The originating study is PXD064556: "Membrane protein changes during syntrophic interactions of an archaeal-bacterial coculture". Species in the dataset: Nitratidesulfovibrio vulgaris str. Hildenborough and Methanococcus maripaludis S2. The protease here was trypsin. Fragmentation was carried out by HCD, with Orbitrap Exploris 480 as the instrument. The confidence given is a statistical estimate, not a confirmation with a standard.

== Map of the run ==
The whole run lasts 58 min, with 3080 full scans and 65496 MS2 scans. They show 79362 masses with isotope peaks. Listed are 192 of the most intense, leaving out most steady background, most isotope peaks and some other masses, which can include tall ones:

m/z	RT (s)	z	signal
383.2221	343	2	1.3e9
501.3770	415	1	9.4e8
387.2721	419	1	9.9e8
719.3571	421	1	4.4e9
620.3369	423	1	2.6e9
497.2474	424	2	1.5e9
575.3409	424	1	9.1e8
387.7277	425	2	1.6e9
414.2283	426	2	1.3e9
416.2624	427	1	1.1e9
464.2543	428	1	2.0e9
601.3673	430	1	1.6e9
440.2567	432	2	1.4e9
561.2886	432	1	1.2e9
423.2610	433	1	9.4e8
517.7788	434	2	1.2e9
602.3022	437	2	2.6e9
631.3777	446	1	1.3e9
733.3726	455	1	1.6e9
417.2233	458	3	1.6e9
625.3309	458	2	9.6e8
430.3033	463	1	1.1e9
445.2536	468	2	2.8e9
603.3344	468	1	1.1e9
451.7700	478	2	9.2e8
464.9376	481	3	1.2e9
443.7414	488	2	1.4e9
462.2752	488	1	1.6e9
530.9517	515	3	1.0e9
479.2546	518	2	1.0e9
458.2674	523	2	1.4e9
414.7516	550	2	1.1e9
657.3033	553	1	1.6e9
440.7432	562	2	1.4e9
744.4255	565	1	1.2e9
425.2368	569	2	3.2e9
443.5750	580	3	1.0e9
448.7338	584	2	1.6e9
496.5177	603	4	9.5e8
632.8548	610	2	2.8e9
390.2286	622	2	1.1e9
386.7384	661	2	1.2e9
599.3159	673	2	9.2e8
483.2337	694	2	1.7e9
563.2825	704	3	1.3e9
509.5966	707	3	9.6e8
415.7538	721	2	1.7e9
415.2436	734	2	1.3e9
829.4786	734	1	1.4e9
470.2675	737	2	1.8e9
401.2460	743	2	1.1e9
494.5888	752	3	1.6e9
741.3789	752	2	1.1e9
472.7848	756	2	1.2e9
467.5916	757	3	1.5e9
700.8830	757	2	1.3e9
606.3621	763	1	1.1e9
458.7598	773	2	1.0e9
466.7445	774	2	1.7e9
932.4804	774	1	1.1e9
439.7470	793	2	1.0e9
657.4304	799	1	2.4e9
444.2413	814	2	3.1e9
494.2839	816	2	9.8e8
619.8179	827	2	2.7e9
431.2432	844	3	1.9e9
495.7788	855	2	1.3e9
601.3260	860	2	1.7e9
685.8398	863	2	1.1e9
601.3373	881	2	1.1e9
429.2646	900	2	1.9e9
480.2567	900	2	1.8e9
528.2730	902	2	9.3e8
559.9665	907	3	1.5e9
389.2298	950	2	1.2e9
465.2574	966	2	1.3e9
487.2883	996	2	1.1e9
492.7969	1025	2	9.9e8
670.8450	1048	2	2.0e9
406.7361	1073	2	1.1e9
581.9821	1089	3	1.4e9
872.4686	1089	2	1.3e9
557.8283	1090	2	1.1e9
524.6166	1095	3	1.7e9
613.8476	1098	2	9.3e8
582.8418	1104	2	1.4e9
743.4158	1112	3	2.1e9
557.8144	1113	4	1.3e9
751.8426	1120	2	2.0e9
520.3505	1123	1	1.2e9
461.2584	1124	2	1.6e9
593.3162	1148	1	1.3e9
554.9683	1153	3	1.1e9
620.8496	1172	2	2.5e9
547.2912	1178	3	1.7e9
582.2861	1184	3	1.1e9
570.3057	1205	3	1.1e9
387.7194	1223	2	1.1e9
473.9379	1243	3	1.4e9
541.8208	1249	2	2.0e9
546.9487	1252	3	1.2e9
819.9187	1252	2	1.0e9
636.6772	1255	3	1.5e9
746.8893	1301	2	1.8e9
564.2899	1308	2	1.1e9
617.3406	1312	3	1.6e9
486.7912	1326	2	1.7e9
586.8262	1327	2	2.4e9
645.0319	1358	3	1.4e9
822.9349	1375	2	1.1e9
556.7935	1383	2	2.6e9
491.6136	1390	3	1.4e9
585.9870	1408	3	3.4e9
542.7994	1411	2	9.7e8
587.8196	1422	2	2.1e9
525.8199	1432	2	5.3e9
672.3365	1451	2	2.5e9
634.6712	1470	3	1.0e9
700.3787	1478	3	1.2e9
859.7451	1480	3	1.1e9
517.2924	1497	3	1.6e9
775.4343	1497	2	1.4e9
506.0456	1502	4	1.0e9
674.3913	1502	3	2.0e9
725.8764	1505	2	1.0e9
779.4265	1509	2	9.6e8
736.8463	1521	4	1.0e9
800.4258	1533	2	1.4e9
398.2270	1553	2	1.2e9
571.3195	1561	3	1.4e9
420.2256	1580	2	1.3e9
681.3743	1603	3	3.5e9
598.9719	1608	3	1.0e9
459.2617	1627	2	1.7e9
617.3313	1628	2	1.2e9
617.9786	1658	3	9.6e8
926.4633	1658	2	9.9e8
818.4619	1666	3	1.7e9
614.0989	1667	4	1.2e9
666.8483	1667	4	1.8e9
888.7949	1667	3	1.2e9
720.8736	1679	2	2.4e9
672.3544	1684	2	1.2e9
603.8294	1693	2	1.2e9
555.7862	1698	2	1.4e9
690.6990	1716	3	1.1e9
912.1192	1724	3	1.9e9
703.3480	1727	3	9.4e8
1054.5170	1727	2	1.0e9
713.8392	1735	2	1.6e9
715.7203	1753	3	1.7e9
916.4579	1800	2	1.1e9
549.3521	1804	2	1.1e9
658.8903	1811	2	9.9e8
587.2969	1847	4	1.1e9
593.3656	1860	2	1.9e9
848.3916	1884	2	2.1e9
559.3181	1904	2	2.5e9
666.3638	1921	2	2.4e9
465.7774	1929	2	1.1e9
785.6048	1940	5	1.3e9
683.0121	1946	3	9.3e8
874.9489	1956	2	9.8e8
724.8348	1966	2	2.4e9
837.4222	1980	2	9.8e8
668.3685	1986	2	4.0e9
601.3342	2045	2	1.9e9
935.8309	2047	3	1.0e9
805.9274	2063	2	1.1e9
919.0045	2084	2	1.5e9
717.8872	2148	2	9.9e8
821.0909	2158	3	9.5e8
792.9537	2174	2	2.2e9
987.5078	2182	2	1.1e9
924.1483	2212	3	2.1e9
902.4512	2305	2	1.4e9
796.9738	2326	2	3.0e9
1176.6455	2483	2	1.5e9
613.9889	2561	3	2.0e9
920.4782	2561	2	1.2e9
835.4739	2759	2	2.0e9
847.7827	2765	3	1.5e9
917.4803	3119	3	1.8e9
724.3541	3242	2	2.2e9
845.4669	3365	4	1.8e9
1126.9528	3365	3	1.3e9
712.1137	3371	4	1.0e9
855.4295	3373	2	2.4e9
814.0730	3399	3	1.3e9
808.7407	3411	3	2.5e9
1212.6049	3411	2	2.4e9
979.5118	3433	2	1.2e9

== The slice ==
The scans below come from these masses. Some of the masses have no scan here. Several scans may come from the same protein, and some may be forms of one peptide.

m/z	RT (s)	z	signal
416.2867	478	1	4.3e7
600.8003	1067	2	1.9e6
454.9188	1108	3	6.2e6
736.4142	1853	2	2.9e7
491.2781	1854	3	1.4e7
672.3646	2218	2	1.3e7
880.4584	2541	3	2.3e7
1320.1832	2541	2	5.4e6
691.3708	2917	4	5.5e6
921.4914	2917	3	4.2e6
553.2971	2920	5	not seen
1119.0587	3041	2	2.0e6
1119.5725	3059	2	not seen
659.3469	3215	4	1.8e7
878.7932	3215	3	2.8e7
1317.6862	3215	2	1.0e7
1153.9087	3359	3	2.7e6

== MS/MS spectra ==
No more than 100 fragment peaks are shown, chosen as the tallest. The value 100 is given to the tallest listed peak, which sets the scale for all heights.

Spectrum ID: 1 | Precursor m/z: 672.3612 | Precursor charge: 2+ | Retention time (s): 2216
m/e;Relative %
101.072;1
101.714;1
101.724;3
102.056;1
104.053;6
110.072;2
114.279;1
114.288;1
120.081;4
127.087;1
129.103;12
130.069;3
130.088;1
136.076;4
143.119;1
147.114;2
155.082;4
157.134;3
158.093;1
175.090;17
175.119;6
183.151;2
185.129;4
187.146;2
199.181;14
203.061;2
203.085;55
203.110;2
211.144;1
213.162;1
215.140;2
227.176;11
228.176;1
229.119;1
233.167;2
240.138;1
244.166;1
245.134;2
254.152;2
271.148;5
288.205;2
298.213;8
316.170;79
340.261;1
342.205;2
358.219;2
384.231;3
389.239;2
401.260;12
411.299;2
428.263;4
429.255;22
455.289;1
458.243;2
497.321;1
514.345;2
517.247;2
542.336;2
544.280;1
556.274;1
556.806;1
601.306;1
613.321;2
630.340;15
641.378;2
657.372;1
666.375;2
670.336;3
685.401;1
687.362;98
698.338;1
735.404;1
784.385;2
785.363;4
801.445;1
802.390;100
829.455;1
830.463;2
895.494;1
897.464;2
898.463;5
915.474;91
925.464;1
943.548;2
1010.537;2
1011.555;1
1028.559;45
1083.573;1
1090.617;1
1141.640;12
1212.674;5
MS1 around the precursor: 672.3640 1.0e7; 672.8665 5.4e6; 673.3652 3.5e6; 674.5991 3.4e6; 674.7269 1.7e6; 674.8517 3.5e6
Interpreted peaks: Imm-M at 104.053, internal-GP-CO at 127.087, internal-GP at 155.082, internal-AL-CO at 157.134, y1-NH3+ at 158.093, a2+ at 175.090, y1+ at 175.119, internal-AL at 185.129, internal-LL-CO at 199.181, b2+ at 203.085, internal-LL at 227.176, internal-ID at 229.119, internal-ML at 245.134, y2+ at 288.205, internal-ALL at 298.213, b3+ at 316.170, internal-LLI at 340.261, internal-LID at 342.205, a4+ at 401.260, internal-ALLI at 411.299, b4+ at 429.255, internal-LLID at 455.289, y8++ at 458.243, a5+ at 514.345, b5+ at 542.336, y5+ at 630.340, b6+ at 657.372, y6-NH3+ at 670.336, y6+ at 687.362, y7-H2O+ at 784.385, y7-NH3+ at 785.363, y7+ at 802.390, y8-H2O+ at 897.464, y8+ at 915.474, y9+ at 1028.559, y10+ at 1141.640, y11+ at 1212.674
Best hit: MALLIDGPNMLR
Confidence in the match: near certain, 99%
Source protein: NYN domain-containing protein (MMP1050, Q6LYE1)

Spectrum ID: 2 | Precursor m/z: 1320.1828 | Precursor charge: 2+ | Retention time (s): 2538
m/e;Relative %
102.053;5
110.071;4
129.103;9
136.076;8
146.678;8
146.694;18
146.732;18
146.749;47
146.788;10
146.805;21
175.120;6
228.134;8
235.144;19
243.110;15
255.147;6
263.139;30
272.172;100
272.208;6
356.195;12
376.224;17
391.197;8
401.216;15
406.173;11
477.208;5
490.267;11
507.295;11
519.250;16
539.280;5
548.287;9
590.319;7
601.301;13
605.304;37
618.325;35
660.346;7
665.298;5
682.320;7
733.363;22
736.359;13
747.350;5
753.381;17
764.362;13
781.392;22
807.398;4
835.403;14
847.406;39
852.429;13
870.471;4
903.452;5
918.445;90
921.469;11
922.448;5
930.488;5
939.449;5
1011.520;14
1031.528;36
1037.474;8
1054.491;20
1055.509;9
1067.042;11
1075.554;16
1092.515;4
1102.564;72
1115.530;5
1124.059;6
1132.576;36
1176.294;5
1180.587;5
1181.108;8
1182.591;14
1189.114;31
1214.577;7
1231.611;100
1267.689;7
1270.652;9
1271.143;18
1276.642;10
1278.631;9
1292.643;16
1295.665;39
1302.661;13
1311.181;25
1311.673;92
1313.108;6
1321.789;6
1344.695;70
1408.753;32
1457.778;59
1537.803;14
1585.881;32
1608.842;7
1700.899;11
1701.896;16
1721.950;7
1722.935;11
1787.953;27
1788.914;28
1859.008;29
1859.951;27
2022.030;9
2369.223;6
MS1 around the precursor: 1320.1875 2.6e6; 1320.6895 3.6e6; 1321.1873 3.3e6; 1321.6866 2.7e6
Interpreted peaks: Imm-Y at 136.076, y1+ at 175.120, internal-LN at 228.134, a2+ at 235.144, internal-NQ at 243.110, y2-NH3+ at 255.147, b2+ at 263.139, y2+ at 272.172, internal-LNQ at 356.195, b3+ at 376.224, internal-YLN at 391.197, y3+ at 401.216, internal-NQY at 406.173, internal-NQYA at 477.208, b4+ at 490.267, y4+ at 548.287, b5-NH3+ at 601.301, y5+ at 605.304, b5+ at 618.325, y6+ at 733.363, b6-NH3+ at 764.362, b6+ at 781.392, b7-NH3+ at 835.403, y7+ at 847.406, b7+ at 852.429, y8+ at 918.445, y17-NH3++ at 921.469, b8+ at 939.449, y18++ at 1011.520, y9+ at 1031.528, b9-NH3+ at 1037.474, b9+ at 1054.491, y19-NH3++ at 1067.042, y19++ at 1075.554, y10+ at 1102.564, y20-NH3++ at 1124.059, y20++ at 1132.576, y21-NH3++ at 1180.587, b10+ at 1182.591, y21++ at 1189.114, y11-NH3+ at 1214.577, y11+ at 1231.611, y22++ at 1270.652, y22++ M+1 at 1271.143, b11-NH3+ at 1278.631, b11+ at 1295.665, precursor-H2O++ at 1311.181, precursor-NH3++ at 1311.673, y12+ at 1344.695, b12+ at 1408.753, y13+ at 1457.778, b13+ at 1537.803, y14+ at 1585.881, b14+ at 1608.842, y15+ at 1700.899, y15+ M+1 at 1701.896, y16+ at 1787.953, y18+ at 2022.030
Best hit: VYLNQYASDKLIEAIANQGFEPR
Confidence in the match: near certain, 99%
Source protein: NYN domain-containing protein (MMP1050, Q6LYE1)

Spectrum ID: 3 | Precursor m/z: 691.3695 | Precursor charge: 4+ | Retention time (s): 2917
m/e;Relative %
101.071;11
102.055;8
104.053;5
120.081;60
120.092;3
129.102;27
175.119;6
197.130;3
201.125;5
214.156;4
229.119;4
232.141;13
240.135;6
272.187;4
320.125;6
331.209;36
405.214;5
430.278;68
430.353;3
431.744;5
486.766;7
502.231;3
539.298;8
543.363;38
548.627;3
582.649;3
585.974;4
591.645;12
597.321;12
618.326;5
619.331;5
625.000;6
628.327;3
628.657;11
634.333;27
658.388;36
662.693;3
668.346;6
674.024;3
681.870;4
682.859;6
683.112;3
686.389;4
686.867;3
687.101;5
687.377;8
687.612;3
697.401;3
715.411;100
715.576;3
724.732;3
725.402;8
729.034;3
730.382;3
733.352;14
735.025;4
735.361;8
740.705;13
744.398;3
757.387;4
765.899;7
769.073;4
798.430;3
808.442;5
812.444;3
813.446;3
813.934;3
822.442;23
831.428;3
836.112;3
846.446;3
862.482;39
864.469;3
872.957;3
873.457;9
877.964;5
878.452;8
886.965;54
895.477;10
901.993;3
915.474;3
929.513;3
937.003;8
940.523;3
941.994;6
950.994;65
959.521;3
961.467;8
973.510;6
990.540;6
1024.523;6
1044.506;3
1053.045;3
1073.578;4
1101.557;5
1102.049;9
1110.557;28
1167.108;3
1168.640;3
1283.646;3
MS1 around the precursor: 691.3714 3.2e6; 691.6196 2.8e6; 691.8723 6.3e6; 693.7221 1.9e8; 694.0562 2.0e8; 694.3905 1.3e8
Interpreted peaks: Imm-Q at 101.071, Imm-E at 102.055, Imm-F at 120.081, y1+ at 175.119, internal-DL-CO at 201.125, internal-DL at 229.119, y2+ at 232.141, b2-H2O+ at 240.135, y5++ at 272.187, internal-FGD at 320.125, y3+ at 331.209, b3+ at 405.214, y4+ at 430.278, y8++ at 431.744, y9-H2O++ at 486.766, b4-NH3+ at 502.231, y5+ at 543.363, b14+++ at 548.627, b15+++ at 591.645, b5+ at 618.326, b16+++ at 634.333, y6+ at 658.388, precursor-H2O++++ at 686.867, y7-H2O+ at 697.401, y7+ at 715.411, b12++ at 730.382, b6+ at 733.352, b19+++ at 740.705, b13-NH3++ at 757.387, b13++ at 765.899, b14-H2O++ at 813.446, b14-NH3++ at 813.934, b14++ at 822.442, b7+ at 846.446, y8+ at 862.482, b15-H2O++ at 877.964, b15-NH3++ at 878.452, b15++ at 886.965, b16-H2O++ at 941.994, b16++ at 950.994, b8+ at 961.467, y9-NH3+ at 973.510, y9+ at 990.540, b17++ at 1024.523, b18++ at 1053.045, b19-NH3++ at 1102.049, b19++ at 1110.557, b20++ at 1167.108
Best hit: KEFNVDLDKVRDALEQFGDIVVGR
Confidence in the match: near certain, 99%
Source protein: NYN domain-containing protein (MMP1050, Q6LYE1)

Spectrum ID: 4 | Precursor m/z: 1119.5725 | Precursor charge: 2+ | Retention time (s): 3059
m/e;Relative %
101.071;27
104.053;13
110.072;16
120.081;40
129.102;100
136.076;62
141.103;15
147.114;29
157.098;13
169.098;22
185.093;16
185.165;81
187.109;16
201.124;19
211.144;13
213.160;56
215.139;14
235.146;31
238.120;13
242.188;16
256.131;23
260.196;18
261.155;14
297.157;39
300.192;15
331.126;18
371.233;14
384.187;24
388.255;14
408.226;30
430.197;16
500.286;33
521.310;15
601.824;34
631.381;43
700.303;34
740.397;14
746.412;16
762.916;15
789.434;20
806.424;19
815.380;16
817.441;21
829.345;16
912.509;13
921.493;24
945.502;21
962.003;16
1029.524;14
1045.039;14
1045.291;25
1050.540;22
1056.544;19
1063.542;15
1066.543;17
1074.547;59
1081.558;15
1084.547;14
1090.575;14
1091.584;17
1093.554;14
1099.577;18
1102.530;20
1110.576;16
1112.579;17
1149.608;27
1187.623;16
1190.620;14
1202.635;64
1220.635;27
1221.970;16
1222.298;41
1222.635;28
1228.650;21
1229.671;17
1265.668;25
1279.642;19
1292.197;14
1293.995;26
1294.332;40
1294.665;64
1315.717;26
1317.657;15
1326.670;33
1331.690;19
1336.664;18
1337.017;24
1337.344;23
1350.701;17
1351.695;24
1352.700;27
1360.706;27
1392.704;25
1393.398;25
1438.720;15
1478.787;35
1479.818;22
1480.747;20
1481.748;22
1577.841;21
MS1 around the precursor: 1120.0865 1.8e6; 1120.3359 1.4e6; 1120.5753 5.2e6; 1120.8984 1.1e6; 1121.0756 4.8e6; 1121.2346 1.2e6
Interpreted peaks: Imm-M at 104.053, Imm-F at 120.081, y1-H2O+ at 129.102, y1+ at 147.114, b2+ at 201.124, y2+ at 261.155, y3+ at 408.226, y4+ at 521.310, y11-H2O++ at 601.824, y6-NH3+ at 746.412, y8+ at 921.493, y9+ at 1050.540, y10+ at 1149.608, y11-H2O+ at 1202.635, y11+ at 1220.635, y12+ at 1351.695, y12+ M+1 at 1352.700, y13+ at 1480.747, y13+ M+1 at 1481.748
Best hit: ISAGDVDVEMAVEGTELIFNK via the M+1 peak
Confidence in the match: very likely, 90%
Source protein: NYN domain-containing protein (MMP1050, Q6LYE1)

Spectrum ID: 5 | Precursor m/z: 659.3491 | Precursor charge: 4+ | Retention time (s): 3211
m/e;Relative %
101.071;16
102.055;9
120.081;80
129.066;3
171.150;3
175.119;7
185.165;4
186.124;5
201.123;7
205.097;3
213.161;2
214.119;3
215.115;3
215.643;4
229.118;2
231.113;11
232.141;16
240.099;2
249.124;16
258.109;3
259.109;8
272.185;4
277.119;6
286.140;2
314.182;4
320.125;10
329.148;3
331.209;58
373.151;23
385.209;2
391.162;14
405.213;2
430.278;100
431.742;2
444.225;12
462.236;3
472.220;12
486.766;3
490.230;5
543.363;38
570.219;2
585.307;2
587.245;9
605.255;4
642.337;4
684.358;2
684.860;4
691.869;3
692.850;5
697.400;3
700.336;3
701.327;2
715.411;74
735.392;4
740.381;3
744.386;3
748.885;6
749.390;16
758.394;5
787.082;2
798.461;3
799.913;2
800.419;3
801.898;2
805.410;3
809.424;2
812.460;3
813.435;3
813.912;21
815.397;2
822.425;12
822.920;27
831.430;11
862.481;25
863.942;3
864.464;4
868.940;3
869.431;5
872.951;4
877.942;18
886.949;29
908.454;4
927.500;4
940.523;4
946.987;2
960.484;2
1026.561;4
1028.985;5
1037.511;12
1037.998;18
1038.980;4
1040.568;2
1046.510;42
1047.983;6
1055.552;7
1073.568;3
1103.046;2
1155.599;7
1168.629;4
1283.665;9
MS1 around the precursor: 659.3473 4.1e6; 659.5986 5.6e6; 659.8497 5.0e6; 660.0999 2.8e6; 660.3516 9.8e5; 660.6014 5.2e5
Relative to scan 3, the neutral mass is about 128.08 Da lighter. Shared peaks include scan 3's y2+, y3+, y4+, y5+, y5++, y7+, y8+ and y8++. Shifted by that mass, divided by the ion's charge: that scan's b14++ to 758.394 (b13++ here), b15++ to 822.920 (b14++ here), b16++ to 886.949 (b15++ here), b17++ to 960.484 (b16++ here), b19++ to 1046.510 (b18++ here).
Interpreted peaks: Imm-Q at 101.071, a1+ at 102.055, Imm-F at 120.081, y1+ at 175.119, internal-IV-CO at 185.165, internal-NV-CO at 186.124, internal-DL-CO at 201.123, internal-FG at 205.097, internal-IV at 213.161, internal-NV at 214.119, y2-NH3+ at 215.115, y4++ at 215.643, internal-DL at 229.118, y2+ at 232.141, internal-EQ-H2O at 240.099, a2+ at 249.124, internal-EQ at 258.109, b2-H2O+ at 259.109, y5++ at 272.185, b2+ at 277.119, internal-GDI at 286.140, y3-NH3+ at 314.182, internal-FGD at 320.125, internal-NVD at 329.148, y3+ at 331.209, b3-H2O+ at 373.151, internal-GDIV at 385.209, b3+ at 391.162, y4+ at 430.278, y8++ at 431.742, a4+ at 462.236, b4-H2O+ at 472.220, y9-H2O++ at 486.766, b4+ at 490.230, y5+ at 543.363, b5-H2O+ at 587.245, b5+ at 605.255, b12-H2O++ at 692.850, y7-H2O+ at 697.400, b6-H2O+ at 700.336, y7+ at 715.411, b13-H2O++ at 749.390, b13++ at 758.394, b14-H2O++ at 813.912, b14++ at 822.920, y8+ at 862.481, b15-H2O++ at 877.942, b15++ at 886.949, b16++ at 960.484, b18-NH3++ at 1037.998, b18++ at 1046.510, b19++ at 1103.046
Best hit: EFNVDLDKVRDALEQFGDIVVGR
Confidence in the match: near certain, 99%
Source protein: NYN domain-containing protein (MMP1050, Q6LYE1)

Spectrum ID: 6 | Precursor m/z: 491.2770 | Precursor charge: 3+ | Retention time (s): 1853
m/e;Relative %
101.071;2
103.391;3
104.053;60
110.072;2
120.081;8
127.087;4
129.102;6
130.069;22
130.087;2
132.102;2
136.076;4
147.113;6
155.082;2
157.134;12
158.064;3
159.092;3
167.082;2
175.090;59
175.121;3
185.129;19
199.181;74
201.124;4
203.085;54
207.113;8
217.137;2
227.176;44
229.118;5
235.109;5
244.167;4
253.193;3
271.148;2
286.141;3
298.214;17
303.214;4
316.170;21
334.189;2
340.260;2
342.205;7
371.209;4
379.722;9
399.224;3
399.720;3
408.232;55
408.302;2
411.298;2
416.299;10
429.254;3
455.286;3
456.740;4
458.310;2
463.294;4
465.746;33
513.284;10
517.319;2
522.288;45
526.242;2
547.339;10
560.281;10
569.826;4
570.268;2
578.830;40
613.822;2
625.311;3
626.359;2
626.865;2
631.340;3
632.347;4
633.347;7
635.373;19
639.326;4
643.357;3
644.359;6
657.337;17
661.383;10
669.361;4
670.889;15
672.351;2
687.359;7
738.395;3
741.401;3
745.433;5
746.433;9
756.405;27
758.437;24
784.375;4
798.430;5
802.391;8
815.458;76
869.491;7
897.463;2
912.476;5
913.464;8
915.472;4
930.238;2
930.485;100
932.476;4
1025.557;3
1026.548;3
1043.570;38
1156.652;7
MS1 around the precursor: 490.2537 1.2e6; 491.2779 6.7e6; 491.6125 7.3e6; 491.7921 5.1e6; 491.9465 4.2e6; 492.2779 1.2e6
Compared with scan 1, this peptide measures about 128.10 Da heavier. Recurring here: that scan's b2+, b3+ and b4+. Moved by the same mass: scan 1's y1+ to 303.214 (y2+ here), y2+ to 416.299 (y3+ here), y5+ to 758.437 (y6+ here), y6+ to 815.458 (y7+ here), y7+ to 930.485 (y8+ here).
Interpreted peaks: Imm-M at 104.053, internal-GP-CO at 127.087, y1-H2O+ at 129.102, y1-NH3+ at 130.087, y1+ at 147.113, internal-GP at 155.082, internal-AL-CO at 157.134, a2+ at 175.090, internal-AL at 185.129, internal-LL-CO at 199.181, internal-ID-CO at 201.124, b2+ at 203.085, internal-LL at 227.176, internal-ID at 229.118, internal-IDG at 286.141, internal-ALL at 298.214, y2+ at 303.214, b3+ at 316.170, internal-LLI at 340.260, internal-LID at 342.205, y6-NH3++ at 371.209, y6++ at 379.722, internal-LIDG at 399.224, y7-NH3++ at 399.720, y7++ at 408.232, internal-ALLI at 411.298, y3+ at 416.299, b4+ at 429.254, internal-LLID at 455.286, y8-H2O++ at 456.740, y8++ at 465.746, y9-H2O++ at 513.284, y9++ at 522.288, y4+ at 547.339, y10-H2O++ at 569.826, y10++ at 578.830, y11-NH3++ at 626.865, y11++ at 635.373, y5-NH3+ at 644.359, y5+ at 661.383, y12++ at 670.889, y6+ at 758.437, y7-NH3+ at 798.430, y7+ at 815.458, y8-H2O+ at 912.476, y8-NH3+ at 913.464, y8+ at 930.485, y9-H2O+ at 1025.557, y9-NH3+ at 1026.548, y9+ at 1043.570, y10+ at 1156.652
Best hit: MALLIDGPNMLRK
Confidence in the match: near certain, 99%
Source protein: NYN domain-containing protein (MMP1050, Q6LYE1)

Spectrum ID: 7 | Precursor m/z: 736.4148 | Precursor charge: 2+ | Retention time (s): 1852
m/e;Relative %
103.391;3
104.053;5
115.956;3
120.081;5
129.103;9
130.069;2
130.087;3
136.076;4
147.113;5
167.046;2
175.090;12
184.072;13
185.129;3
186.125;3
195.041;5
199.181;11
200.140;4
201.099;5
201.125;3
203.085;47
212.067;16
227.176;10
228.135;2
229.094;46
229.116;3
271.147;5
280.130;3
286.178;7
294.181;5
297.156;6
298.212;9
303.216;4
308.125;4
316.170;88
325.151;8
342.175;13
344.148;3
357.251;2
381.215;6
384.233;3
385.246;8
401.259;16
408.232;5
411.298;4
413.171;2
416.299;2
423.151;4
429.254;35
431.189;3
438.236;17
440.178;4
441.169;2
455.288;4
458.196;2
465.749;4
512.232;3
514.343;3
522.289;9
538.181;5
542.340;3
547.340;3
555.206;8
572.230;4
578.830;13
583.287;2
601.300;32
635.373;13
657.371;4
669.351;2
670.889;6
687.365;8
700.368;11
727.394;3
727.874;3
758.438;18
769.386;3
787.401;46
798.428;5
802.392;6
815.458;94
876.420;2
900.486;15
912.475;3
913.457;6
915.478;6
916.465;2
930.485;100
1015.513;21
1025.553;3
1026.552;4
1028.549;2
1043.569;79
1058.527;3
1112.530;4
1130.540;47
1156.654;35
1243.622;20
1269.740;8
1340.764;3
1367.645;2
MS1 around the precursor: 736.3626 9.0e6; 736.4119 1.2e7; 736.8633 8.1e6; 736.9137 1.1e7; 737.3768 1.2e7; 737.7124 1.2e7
The same neutral mass as scan 6, at another charge and at about the same time. Shared peaks include that scan's y8+, y8++, y9+, y9++, y10+, y10++, y11++ and y12++.
Interpreted peaks: Imm-M at 104.053, y1-H2O+ at 129.103, y1-NH3+ at 130.087, y1+ at 147.113, a2+ at 175.090, internal-AL at 185.129, internal-LL-CO at 199.181, b2+ at 203.085, internal-LL at 227.176, internal-ALL at 298.212, y2+ at 303.216, b3+ at 316.170, a4+ at 401.259, y7++ at 408.232, internal-ALLI at 411.298, y3+ at 416.299, b4+ at 429.254, internal-LLID at 455.288, y8++ at 465.749, a5+ at 514.343, y9++ at 522.289, b5+ at 542.340, y4+ at 547.340, y10++ at 578.830, y11++ at 635.373, b6+ at 657.371, y12++ at 670.889, y6+ at 758.438, y7-NH3+ at 798.428, y7+ at 815.458, y8-H2O+ at 912.475, y8-NH3+ at 913.457, y8+ at 930.485, y9-H2O+ at 1025.553, y9-NH3+ at 1026.552, y9+ at 1043.569, y10+ at 1156.654, y11+ at 1269.740, y12+ at 1340.764
Best hit: MALLIDGPNMLRK
Confidence in the match: near certain, 99%
Source protein: NYN domain-containing protein (MMP1050, Q6LYE1)
Likely co-fragmented peptide: NNLDDISVYGSFK/2 at m/z 736.36, with b2+ at 229.094, y2+ at 294.181, y3+ at 381.215, y4+ at 438.236, b5+ at 572.230, y5+ at 601.300, y6+ at 700.368, y7+ at 787.401, y8+ at 900.486, y9+ at 1015.513, y10+ at 1130.540, y11+ at 1243.622

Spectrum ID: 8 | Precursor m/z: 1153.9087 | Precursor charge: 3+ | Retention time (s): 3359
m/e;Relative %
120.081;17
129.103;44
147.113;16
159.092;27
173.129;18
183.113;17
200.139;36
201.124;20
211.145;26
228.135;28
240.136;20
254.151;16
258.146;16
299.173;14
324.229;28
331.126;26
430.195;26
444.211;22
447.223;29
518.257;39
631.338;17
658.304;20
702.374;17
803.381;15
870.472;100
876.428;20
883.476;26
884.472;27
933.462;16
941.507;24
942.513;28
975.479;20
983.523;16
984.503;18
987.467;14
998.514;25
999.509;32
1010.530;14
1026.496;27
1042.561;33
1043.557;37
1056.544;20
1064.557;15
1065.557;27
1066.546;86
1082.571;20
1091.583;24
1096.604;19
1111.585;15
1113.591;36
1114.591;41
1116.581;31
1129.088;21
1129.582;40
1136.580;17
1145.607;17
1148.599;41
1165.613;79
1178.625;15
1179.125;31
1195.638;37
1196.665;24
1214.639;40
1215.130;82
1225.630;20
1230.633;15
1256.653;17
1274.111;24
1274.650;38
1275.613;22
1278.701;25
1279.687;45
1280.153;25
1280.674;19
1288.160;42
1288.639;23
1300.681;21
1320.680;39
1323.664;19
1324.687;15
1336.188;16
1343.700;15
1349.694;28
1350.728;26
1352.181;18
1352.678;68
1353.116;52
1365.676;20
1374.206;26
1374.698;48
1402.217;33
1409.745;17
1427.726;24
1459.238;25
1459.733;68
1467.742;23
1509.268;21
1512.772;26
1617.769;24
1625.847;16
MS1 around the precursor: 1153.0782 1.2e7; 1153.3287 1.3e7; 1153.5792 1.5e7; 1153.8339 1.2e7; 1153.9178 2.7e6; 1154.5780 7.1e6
Interpreted peaks: Imm-F at 120.081, a2+ at 173.129, b2-H2O+ at 183.113, b2+ at 201.124, b3-H2O+ at 254.151, b5+ at 444.211, b7+ at 658.304, y7+ at 883.476, y7+ M+1 at 884.472, y8+ at 998.514, y18++ at 1064.557, y9+ at 1111.585, y19++ at 1129.088, y19++ M+1 at 1129.582, y20++ at 1178.625, y20++ M+1 at 1179.125, y10+ at 1225.630, y23++ at 1352.181, y25++ at 1459.238, y25++ M+1 at 1459.733
Best hit: ISAGDVDVEM[+15.9949]AVEGTELIFNKNIDTIVYMTR
Confidence in the match: very likely, 90%
Source protein: NYN domain-containing protein (MMP1050, Q6LYE1)
Likely co-fragmented peptide: IPLLGQEM[+15.9949]VVVKLDTDDDLAIVGTEAYEGVIK/3 at m/z 1153.95, with y1+ at 147.113, b2+ at 211.145, b3+ at 324.229, y10+ at 1066.546, y11+ at 1165.613, y12+ at 1278.701

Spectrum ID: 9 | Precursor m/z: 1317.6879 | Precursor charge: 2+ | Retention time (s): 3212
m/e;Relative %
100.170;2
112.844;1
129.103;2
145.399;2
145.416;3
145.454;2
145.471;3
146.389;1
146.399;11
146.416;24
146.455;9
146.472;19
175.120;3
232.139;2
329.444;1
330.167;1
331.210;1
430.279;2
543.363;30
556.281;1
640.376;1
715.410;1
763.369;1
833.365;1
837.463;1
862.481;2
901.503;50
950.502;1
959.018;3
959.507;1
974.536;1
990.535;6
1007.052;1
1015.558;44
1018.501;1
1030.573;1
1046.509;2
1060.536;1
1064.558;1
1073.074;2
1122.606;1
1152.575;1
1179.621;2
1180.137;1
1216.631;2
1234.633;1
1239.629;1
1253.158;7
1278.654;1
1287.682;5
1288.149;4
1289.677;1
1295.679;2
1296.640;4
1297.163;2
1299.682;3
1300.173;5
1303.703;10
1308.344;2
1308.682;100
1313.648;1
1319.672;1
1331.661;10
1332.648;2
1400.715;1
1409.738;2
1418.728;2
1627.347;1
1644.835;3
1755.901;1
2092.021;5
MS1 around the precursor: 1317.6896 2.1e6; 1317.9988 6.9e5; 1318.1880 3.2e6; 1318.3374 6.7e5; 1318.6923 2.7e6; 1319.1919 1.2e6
Same neutral mass as scan 5, in a different charge state and at about the same time. Recurring here: that scan's b18++, y1+, y2+, y3+, y4+, y5+, y7+ and y8+.
Interpreted peaks: y1+ at 175.120, y2+ at 232.139, y3+ at 331.210, y4+ at 430.279, y5+ at 543.363, y6-H2O+ at 640.376, y7+ at 715.410, b7+ at 833.365, y15++ at 837.463, y8+ at 862.481, y16++ at 901.503, y17-NH3++ at 950.502, y17++ at 959.018, y9+ at 990.535, y18-NH3++ at 1007.052, y18++ at 1015.558, b18++ at 1046.509, b9+ at 1060.536, y19-NH3++ at 1064.558, y19++ at 1073.074, y20++ at 1122.606, b20++ at 1152.575, y21++ at 1179.621, b10+ at 1216.631, y22++ at 1253.158, y12+ at 1303.703, precursor-H2O++ at 1308.682, b11-H2O+ at 1313.648, b11+ at 1331.661, y13-H2O+ at 1400.715, y13+ at 1418.728, b14+ at 1644.835, b18+ at 2092.021
Best hit: EFNVDLDKVRDALEQFGDIVVGR
Confidence in the match: near certain, 99%
Source protein: NYN domain-containing protein (MMP1050, Q6LYE1)

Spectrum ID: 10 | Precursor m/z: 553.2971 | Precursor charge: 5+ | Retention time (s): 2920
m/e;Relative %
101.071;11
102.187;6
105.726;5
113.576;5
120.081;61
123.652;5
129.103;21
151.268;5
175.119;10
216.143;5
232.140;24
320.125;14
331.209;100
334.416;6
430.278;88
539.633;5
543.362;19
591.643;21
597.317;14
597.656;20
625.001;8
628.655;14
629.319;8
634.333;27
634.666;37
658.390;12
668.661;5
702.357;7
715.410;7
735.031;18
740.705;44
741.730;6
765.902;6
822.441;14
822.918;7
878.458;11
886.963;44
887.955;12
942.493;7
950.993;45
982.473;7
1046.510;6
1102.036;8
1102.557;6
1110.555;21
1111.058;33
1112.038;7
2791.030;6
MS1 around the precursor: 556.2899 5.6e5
The same neutral mass as scan 3, in a different charge state and at about the same time. Recurring here: that scan's b19+++, y1+, y2+, y3+, y4+, y5+, y6+ and y7+.
Interpreted peaks: Imm-Q at 101.071, Imm-F at 120.081, y1+ at 175.119, y2+ at 232.140, internal-FGD at 320.125, y3+ at 331.209, y4+ at 430.278, y5+ at 543.362, b15+++ at 591.643, b16+++ at 634.333, b16+++ M+1 at 634.666, y6+ at 658.390, b18+++ at 702.357, y7+ at 715.410, b19+++ at 740.705, b13++ at 765.902, b14++ at 822.441, b15-NH3++ at 878.458, b15++ at 886.963, b16++ at 950.993, b19-NH3++ at 1102.036, y10-NH3+ at 1102.557, b19++ at 1110.555, b19++ M+1 at 1111.058
Best hit: KEFNVDLDKVRDALEQFGDIVVGR
Confidence in the match: very likely, 90%
Source protein: NYN domain-containing protein (MMP1050, Q6LYE1)

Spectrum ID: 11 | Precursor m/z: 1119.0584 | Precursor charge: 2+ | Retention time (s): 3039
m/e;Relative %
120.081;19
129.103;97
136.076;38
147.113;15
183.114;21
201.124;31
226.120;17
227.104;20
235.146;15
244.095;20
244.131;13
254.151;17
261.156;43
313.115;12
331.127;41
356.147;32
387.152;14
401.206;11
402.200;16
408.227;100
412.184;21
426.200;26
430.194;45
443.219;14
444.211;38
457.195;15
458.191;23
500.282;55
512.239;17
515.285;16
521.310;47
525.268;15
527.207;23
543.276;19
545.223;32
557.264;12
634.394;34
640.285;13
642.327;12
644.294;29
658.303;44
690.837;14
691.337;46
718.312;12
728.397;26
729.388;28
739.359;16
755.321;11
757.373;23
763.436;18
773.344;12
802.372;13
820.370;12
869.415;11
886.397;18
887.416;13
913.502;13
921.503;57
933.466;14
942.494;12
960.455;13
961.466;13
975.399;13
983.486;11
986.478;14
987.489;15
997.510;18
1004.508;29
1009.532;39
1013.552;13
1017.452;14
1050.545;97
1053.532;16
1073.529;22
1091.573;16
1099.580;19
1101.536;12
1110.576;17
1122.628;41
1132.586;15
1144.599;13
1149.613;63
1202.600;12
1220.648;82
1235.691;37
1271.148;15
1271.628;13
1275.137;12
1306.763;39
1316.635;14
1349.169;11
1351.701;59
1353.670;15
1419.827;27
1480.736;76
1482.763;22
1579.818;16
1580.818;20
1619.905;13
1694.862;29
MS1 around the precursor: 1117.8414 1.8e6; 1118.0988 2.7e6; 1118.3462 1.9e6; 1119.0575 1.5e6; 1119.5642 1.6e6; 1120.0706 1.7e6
Relative to scan 8, the neutral mass is about 1222.60 Da lighter. Shared peaks include that scan's b2+, b5+ and b7+.
Interpreted peaks: Imm-F at 120.081, y1-H2O+ at 129.103, y1+ at 147.113, b2-H2O+ at 183.114, b2+ at 201.124, internal-AGD at 244.095, y2-NH3+ at 244.131, b3-H2O+ at 254.151, y2+ at 261.156, internal-SAGD at 331.127, internal-GDVD at 387.152, internal-GTEL at 401.206, y3+ at 408.227, b5-H2O+ at 426.200, b5+ at 444.211, a6+ at 515.285, y4+ at 521.310, b6-H2O+ at 525.268, b6+ at 543.276, y5+ at 634.394, b7-H2O+ at 640.285, b7+ at 658.303, b8-H2O+ at 739.359, b8+ at 757.373, y6+ at 763.436, y8+ at 921.503, y18++ at 983.486, b10+ at 1017.452, y9+ at 1050.545, y10-NH3+ at 1132.586, y10+ at 1149.613, y11+ at 1220.648, y12+ at 1351.701, y13+ at 1480.736, y14+ at 1579.818, y14+ M+1 at 1580.818, y15+ at 1694.862
Best hit: ISAGDVDVEMAVEGTELIFNK
Confidence in the match: near certain, 99%
Source protein: NYN domain-containing protein (MMP1050, Q6LYE1)

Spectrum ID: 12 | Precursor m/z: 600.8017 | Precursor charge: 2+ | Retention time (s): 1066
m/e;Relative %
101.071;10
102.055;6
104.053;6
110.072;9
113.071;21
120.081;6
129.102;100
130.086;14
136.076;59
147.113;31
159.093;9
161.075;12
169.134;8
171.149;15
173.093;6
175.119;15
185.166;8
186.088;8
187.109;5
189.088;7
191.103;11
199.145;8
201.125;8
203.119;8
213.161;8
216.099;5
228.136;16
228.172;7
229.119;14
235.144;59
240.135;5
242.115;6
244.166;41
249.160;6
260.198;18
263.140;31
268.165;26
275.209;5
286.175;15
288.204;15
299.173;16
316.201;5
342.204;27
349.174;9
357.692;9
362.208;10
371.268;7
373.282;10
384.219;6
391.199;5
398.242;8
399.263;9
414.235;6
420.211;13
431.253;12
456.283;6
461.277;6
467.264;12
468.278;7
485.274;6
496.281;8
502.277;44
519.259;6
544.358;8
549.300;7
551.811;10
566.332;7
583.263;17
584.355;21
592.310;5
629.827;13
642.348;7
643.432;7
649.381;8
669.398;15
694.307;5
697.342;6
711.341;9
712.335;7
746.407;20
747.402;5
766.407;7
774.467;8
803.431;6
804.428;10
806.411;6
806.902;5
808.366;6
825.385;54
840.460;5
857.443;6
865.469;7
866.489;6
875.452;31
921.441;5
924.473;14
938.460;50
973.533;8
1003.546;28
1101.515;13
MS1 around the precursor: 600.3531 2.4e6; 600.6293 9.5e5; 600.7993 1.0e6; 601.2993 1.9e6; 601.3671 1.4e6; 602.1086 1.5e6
Compared with scan 2, the neutral mass is about 1438.76 Da lighter. Shared peaks include scan 2's b2+. Shifted by that mass: that scan's y14+ to 147.113 (y1+ here), y18+ to 583.263 (y5+ here).
Interpreted peaks: Imm-Q at 101.071, y1-H2O+ at 129.102, y1-NH3+ at 130.086, Imm-Y at 136.076, y1+ at 147.113, a2+ at 235.144, b2+ at 263.140, y3+ at 349.174, internal-YLN at 391.199, y4+ at 420.211, internal-YLNQ at 519.259, y5+ at 583.263, y6-NH3+ at 694.307, y6+ at 711.341, y7+ at 825.385, b8-H2O+ at 921.441, y8+ at 938.460, y9+ at 1101.515
Best hit: VYLNQYASDK
Confidence in the match: near certain, 99%
Source protein: NYN domain-containing protein (MMP1050, Q6LYE1)

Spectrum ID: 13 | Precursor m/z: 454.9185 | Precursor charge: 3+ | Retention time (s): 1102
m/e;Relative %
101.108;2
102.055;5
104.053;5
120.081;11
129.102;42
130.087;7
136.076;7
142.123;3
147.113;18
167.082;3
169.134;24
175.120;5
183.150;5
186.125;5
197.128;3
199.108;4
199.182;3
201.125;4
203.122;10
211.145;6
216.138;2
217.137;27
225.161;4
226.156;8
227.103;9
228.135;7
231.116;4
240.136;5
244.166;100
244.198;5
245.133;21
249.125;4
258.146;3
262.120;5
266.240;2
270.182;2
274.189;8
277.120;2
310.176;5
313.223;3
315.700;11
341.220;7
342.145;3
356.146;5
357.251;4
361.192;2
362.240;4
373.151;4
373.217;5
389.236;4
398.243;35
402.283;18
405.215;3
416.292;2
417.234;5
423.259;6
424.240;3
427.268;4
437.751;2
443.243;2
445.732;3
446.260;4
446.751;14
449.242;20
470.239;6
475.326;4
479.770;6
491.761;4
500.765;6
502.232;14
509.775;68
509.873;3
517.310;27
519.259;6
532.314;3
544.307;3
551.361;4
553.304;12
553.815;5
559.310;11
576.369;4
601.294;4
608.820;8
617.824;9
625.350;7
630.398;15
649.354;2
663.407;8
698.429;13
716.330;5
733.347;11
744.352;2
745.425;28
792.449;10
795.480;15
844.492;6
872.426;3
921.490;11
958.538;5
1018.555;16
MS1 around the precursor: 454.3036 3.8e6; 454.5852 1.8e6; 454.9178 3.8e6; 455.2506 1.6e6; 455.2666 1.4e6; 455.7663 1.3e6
Relative to scan 3, the neutral mass is about 1399.72 Da lighter. The peaks in common include scan 3's b3+, b6+ and y1+.
Interpreted peaks: a1+ at 101.108, Imm-E at 102.055, Imm-F at 120.081, y1+ at 175.120, b2-H2O+ at 240.136, b2+ at 258.146, y2+ at 274.189, y5++ at 315.700, y6++ at 373.217, y3+ at 402.283, b3+ at 405.215, precursor-NH3+++ at 449.242, y8++ at 479.770, b4-NH3+ at 502.232, y4+ at 517.310, b4+ at 519.259, y9-H2O++ at 544.307, y9++ at 553.304, b5-NH3+ at 601.294, y10-H2O++ at 608.820, y10++ at 617.824, y5+ at 630.398, b6-NH3+ at 716.330, b6+ at 733.347, y6+ at 745.425, y7+ at 844.492, y8+ at 958.538
Best hit: KEFNVDLDKVR
Confidence in the match: near certain, 99%
Source protein: NYN domain-containing protein (MMP1050, Q6LYE1)
Likely co-fragmented peptide: LMVPEESTLSKK/3 at m/z 454.58, with y1+ at 147.113, b2+ at 245.133, y3+ at 362.240, y4+ at 475.326, y6+ at 663.407, y7+ at 792.449, y8+ at 921.490

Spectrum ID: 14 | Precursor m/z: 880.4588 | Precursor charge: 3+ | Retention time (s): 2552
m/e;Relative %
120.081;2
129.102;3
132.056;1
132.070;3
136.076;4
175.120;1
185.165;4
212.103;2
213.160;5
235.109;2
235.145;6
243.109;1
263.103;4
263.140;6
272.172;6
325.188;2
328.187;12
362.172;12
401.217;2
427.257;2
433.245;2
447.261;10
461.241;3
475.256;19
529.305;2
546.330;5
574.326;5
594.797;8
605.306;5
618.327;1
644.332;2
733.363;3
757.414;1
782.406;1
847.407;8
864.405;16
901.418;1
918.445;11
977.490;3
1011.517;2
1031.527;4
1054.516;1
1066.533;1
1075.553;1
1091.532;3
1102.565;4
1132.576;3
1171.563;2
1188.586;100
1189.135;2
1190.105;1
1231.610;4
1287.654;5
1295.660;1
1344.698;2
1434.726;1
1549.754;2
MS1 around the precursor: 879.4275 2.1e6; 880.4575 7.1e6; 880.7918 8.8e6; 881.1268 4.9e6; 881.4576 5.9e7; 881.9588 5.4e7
The same neutral mass as scan 2, at another charge and at about the same time. Recurring here: scan 2's y8+, y9+, y10+, y11+, y12+, y18++, y19++ and y20++.
Interpreted peaks: Imm-F at 120.081, Imm-Y at 136.076, y1+ at 175.120, a2+ at 235.145, b2+ at 263.140, y2+ at 272.172, y3+ at 401.217, internal-LIEA at 427.257, y5+ at 605.306, b5+ at 618.327, y6+ at 733.363, y7+ at 847.407, y8-NH3+ at 901.418, y8+ at 918.445, y18++ at 1011.517, y9+ at 1031.527, y19-H2O++ at 1066.533, y19++ at 1075.553, y10+ at 1102.565, y20++ at 1132.576, y11+ at 1231.610, b11+ at 1295.660, y12+ at 1344.698
Best hit: VYLNQYASDKLIEAIANQGFEPR
Confidence in the match: near certain, 99%
Source protein: NYN domain-containing protein (MMP1050, Q6LYE1)
Likely co-fragmented peptide: LVDFVPNLPMNEAFR/2 at m/z 881.46, with b2+ at 213.160, b3+ at 328.187, b4+ at 475.256, b5+ at 574.326, y7+ at 864.405, y8+ at 977.490, y9+ at 1091.532, y10+ at 1188.586, y11+ at 1287.654, y12+ at 1434.726, y13+ at 1549.754

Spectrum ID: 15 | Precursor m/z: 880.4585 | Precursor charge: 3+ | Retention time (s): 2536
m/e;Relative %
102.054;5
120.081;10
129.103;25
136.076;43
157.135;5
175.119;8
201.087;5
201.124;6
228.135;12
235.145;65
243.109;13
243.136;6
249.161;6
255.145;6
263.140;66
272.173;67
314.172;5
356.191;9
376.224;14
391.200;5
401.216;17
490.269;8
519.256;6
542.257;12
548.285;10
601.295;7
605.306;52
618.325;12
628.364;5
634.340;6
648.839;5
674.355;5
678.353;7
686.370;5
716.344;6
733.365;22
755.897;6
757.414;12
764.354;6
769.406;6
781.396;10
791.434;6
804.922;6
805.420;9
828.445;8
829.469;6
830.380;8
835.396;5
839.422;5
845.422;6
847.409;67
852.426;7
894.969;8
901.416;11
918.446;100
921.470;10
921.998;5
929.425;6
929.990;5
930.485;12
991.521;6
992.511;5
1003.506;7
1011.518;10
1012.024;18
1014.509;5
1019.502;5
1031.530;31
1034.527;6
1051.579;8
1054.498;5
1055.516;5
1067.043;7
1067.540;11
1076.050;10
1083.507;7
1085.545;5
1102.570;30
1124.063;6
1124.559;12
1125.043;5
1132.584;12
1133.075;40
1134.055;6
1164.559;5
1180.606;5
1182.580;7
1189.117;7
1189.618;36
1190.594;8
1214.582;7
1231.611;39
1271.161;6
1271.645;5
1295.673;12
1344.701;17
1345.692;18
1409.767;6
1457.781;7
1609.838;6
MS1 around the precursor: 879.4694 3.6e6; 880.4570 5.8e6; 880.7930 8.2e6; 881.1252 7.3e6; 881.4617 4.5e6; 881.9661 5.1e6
The same precursor as scan 14 and at about the same time. Shared peaks include that scan's y7+, y8+, y9+, y10+, y11+, y12+, y18++ and y20++.
Interpreted peaks: Imm-E at 102.054, Imm-F at 120.081, Imm-Y at 136.076, y1+ at 175.119, internal-EA at 201.087, internal-LN at 228.135, a2+ at 235.145, internal-NQ at 243.109, internal-IE at 243.136, y2-NH3+ at 255.145, b2+ at 263.140, y2+ at 272.173, internal-IEA at 314.172, b3+ at 376.224, internal-YLN at 391.200, y3+ at 401.216, b4+ at 490.269, internal-YLNQ at 519.256, y4+ at 548.285, b5-NH3+ at 601.295, y5+ at 605.306, b5+ at 618.325, y6-NH3+ at 716.344, y6+ at 733.365, b13++ at 769.406, b6+ at 781.396, b14++ at 804.922, b14++ M+1 at 805.420, y7-NH3+ at 830.380, b7-NH3+ at 835.396, y7+ at 847.409, b7+ at 852.426, y8-NH3+ at 901.416, y8+ at 918.446, y17-NH3++ at 921.470, y17++ at 929.990, y18++ at 1011.518, y18++ M+1 at 1012.024, y9-NH3+ at 1014.509, y9+ at 1031.530, b9+ at 1054.498, y19-NH3++ at 1067.043, y19-NH3++ M+1 at 1067.540, y10-NH3+ at 1085.545, y10+ at 1102.570, y20-NH3++ at 1124.063, y20-NH3++ M+1 at 1124.559, y20++ at 1132.584, y21-NH3++ at 1180.606, b10+ at 1182.580, y21++ at 1189.117, y11-NH3+ at 1214.582, y11+ at 1231.611, b11+ at 1295.673, y12+ at 1344.701, y13+ at 1457.781
Best hit: VYLNQYASDKLIEAIANQGFEPR
Confidence in the match: near certain, 99%
Source protein: NYN domain-containing protein (MMP1050, Q6LYE1)

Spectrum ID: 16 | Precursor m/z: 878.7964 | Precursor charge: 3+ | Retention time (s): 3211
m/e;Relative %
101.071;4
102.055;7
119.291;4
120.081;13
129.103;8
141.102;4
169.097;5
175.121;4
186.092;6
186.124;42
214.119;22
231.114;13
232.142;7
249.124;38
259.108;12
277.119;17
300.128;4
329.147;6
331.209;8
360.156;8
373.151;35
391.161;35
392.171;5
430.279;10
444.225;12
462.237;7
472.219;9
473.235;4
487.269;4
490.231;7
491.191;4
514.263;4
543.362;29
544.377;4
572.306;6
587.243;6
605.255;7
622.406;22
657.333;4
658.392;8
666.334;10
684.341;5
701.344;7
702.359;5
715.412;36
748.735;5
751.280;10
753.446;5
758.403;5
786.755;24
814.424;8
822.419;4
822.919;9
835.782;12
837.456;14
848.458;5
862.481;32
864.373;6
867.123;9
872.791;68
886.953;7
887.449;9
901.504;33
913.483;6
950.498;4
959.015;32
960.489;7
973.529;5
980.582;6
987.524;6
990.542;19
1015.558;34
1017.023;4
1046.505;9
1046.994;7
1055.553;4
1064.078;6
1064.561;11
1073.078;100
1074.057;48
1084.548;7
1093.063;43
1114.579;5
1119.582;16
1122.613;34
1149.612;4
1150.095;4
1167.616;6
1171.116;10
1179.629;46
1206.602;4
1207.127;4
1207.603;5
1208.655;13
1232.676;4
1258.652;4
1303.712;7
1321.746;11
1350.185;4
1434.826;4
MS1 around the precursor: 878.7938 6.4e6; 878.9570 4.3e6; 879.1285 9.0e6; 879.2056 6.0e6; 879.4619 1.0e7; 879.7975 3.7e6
The same neutral mass as scan 5, at another charge and at about the same time. The peaks in common include that scan's b18++, y1+, y2+, y3+, y4+, y5+, y7+ and y8+.
Interpreted peaks: Imm-Q at 101.071, a1+ at 102.055, Imm-F at 120.081, y1+ at 175.121, y2+ at 232.142, a2+ at 249.124, b2-H2O+ at 259.108, b2+ at 277.119, internal-NVD at 329.147, y3+ at 331.209, b3-H2O+ at 373.151, b3+ at 391.161, y4+ at 430.279, a4+ at 462.237, b4-H2O+ at 472.219, b4+ at 490.231, y5+ at 543.362, b5-H2O+ at 587.243, b5+ at 605.255, b11-H2O++ at 657.333, y6+ at 658.392, b11++ at 666.334, y7+ at 715.412, b13++ at 758.403, y21+++ at 786.755, b14++ at 822.919, y22+++ at 835.782, y15++ at 837.456, y8+ at 862.481, precursor-H2O+++ at 872.791, b15++ at 886.953, b15++ M+1 at 887.449, y16++ at 901.504, y17-NH3++ at 950.498, y17++ at 959.015, b16++ at 960.489, y9-NH3+ at 973.529, y9+ at 990.542, y18++ at 1015.558, b18++ at 1046.505, y19-H2O++ at 1064.078, y19-NH3++ at 1064.561, y19++ at 1073.078, y10+ at 1119.582, y20++ at 1122.613, y21-NH3++ at 1171.116, y21++ at 1179.629, y11+ at 1232.676, y12+ at 1303.712
Best hit: EFNVDLDKVRDALEQFGDIVVGR
Confidence in the match: near certain, 99%
Source protein: NYN domain-containing protein (MMP1050, Q6LYE1)
Likely co-fragmented peptide: NVTTGVELTGQNLPDFMMEILNNGGLMPHLKK/4 at m/z 878.70, with b2+ at 214.119, b5+ at 473.235, b6+ at 572.306, y5+ at 622.406, y6+ at 753.446, y9+ at 980.582, y11+ at 1208.655, y12+ at 1321.746, y13+ at 1434.826

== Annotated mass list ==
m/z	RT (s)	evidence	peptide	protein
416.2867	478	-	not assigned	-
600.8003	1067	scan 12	VYLNQYASDK	NYN domain-containing protein (Q6LYE1)
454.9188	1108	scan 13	KEFNVDLDKVR	NYN domain-containing protein (Q6LYE1)
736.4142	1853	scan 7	MALLIDGPNMLRK	NYN domain-containing protein (Q6LYE1)
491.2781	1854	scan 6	MALLIDGPNMLRK	NYN domain-containing protein (Q6LYE1)
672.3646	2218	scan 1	MALLIDGPNMLR	NYN domain-containing protein (Q6LYE1)
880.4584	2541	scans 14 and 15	VYLNQYASDKLIEAIANQGFEPR	NYN domain-containing protein (Q6LYE1)
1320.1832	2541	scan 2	VYLNQYASDKLIEAIANQGFEPR	NYN domain-containing protein (Q6LYE1)
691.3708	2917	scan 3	KEFNVDLDKVRDALEQFGDIVVGR	NYN domain-containing protein (Q6LYE1)
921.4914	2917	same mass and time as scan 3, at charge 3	KEFNVDLDKVRDALEQFGDIVVGR	NYN domain-containing protein (Q6LYE1)
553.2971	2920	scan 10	KEFNVDLDKVRDALEQFGDIVVGR	NYN domain-containing protein (Q6LYE1)
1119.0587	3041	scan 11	ISAGDVDVEMAVEGTELIFNK	NYN domain-containing protein (Q6LYE1)
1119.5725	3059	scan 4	ISAGDVDVEMAVEGTELIFNK via the M+1 peak	NYN domain-containing protein (Q6LYE1)
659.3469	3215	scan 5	EFNVDLDKVRDALEQFGDIVVGR	NYN domain-containing protein (Q6LYE1)
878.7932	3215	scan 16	EFNVDLDKVRDALEQFGDIVVGR	NYN domain-containing protein (Q6LYE1)
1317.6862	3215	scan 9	EFNVDLDKVRDALEQFGDIVVGR	NYN domain-containing protein (Q6LYE1)
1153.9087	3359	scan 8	ISAGDVDVEM[+15.9949]AVEGTELIFNKNIDTIVYMTR	NYN domain-containing protein (Q6LYE1)

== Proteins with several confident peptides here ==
- Scans 1, 2, 3, 4, 5, 6, 7, 8, 9, 10, 11, 12, 13, 14, 15 and 16: 9 peptides of NYN domain-containing protein (MMP1050, Q6LYE1). These scans cover residues 23-112 of its 215 residues.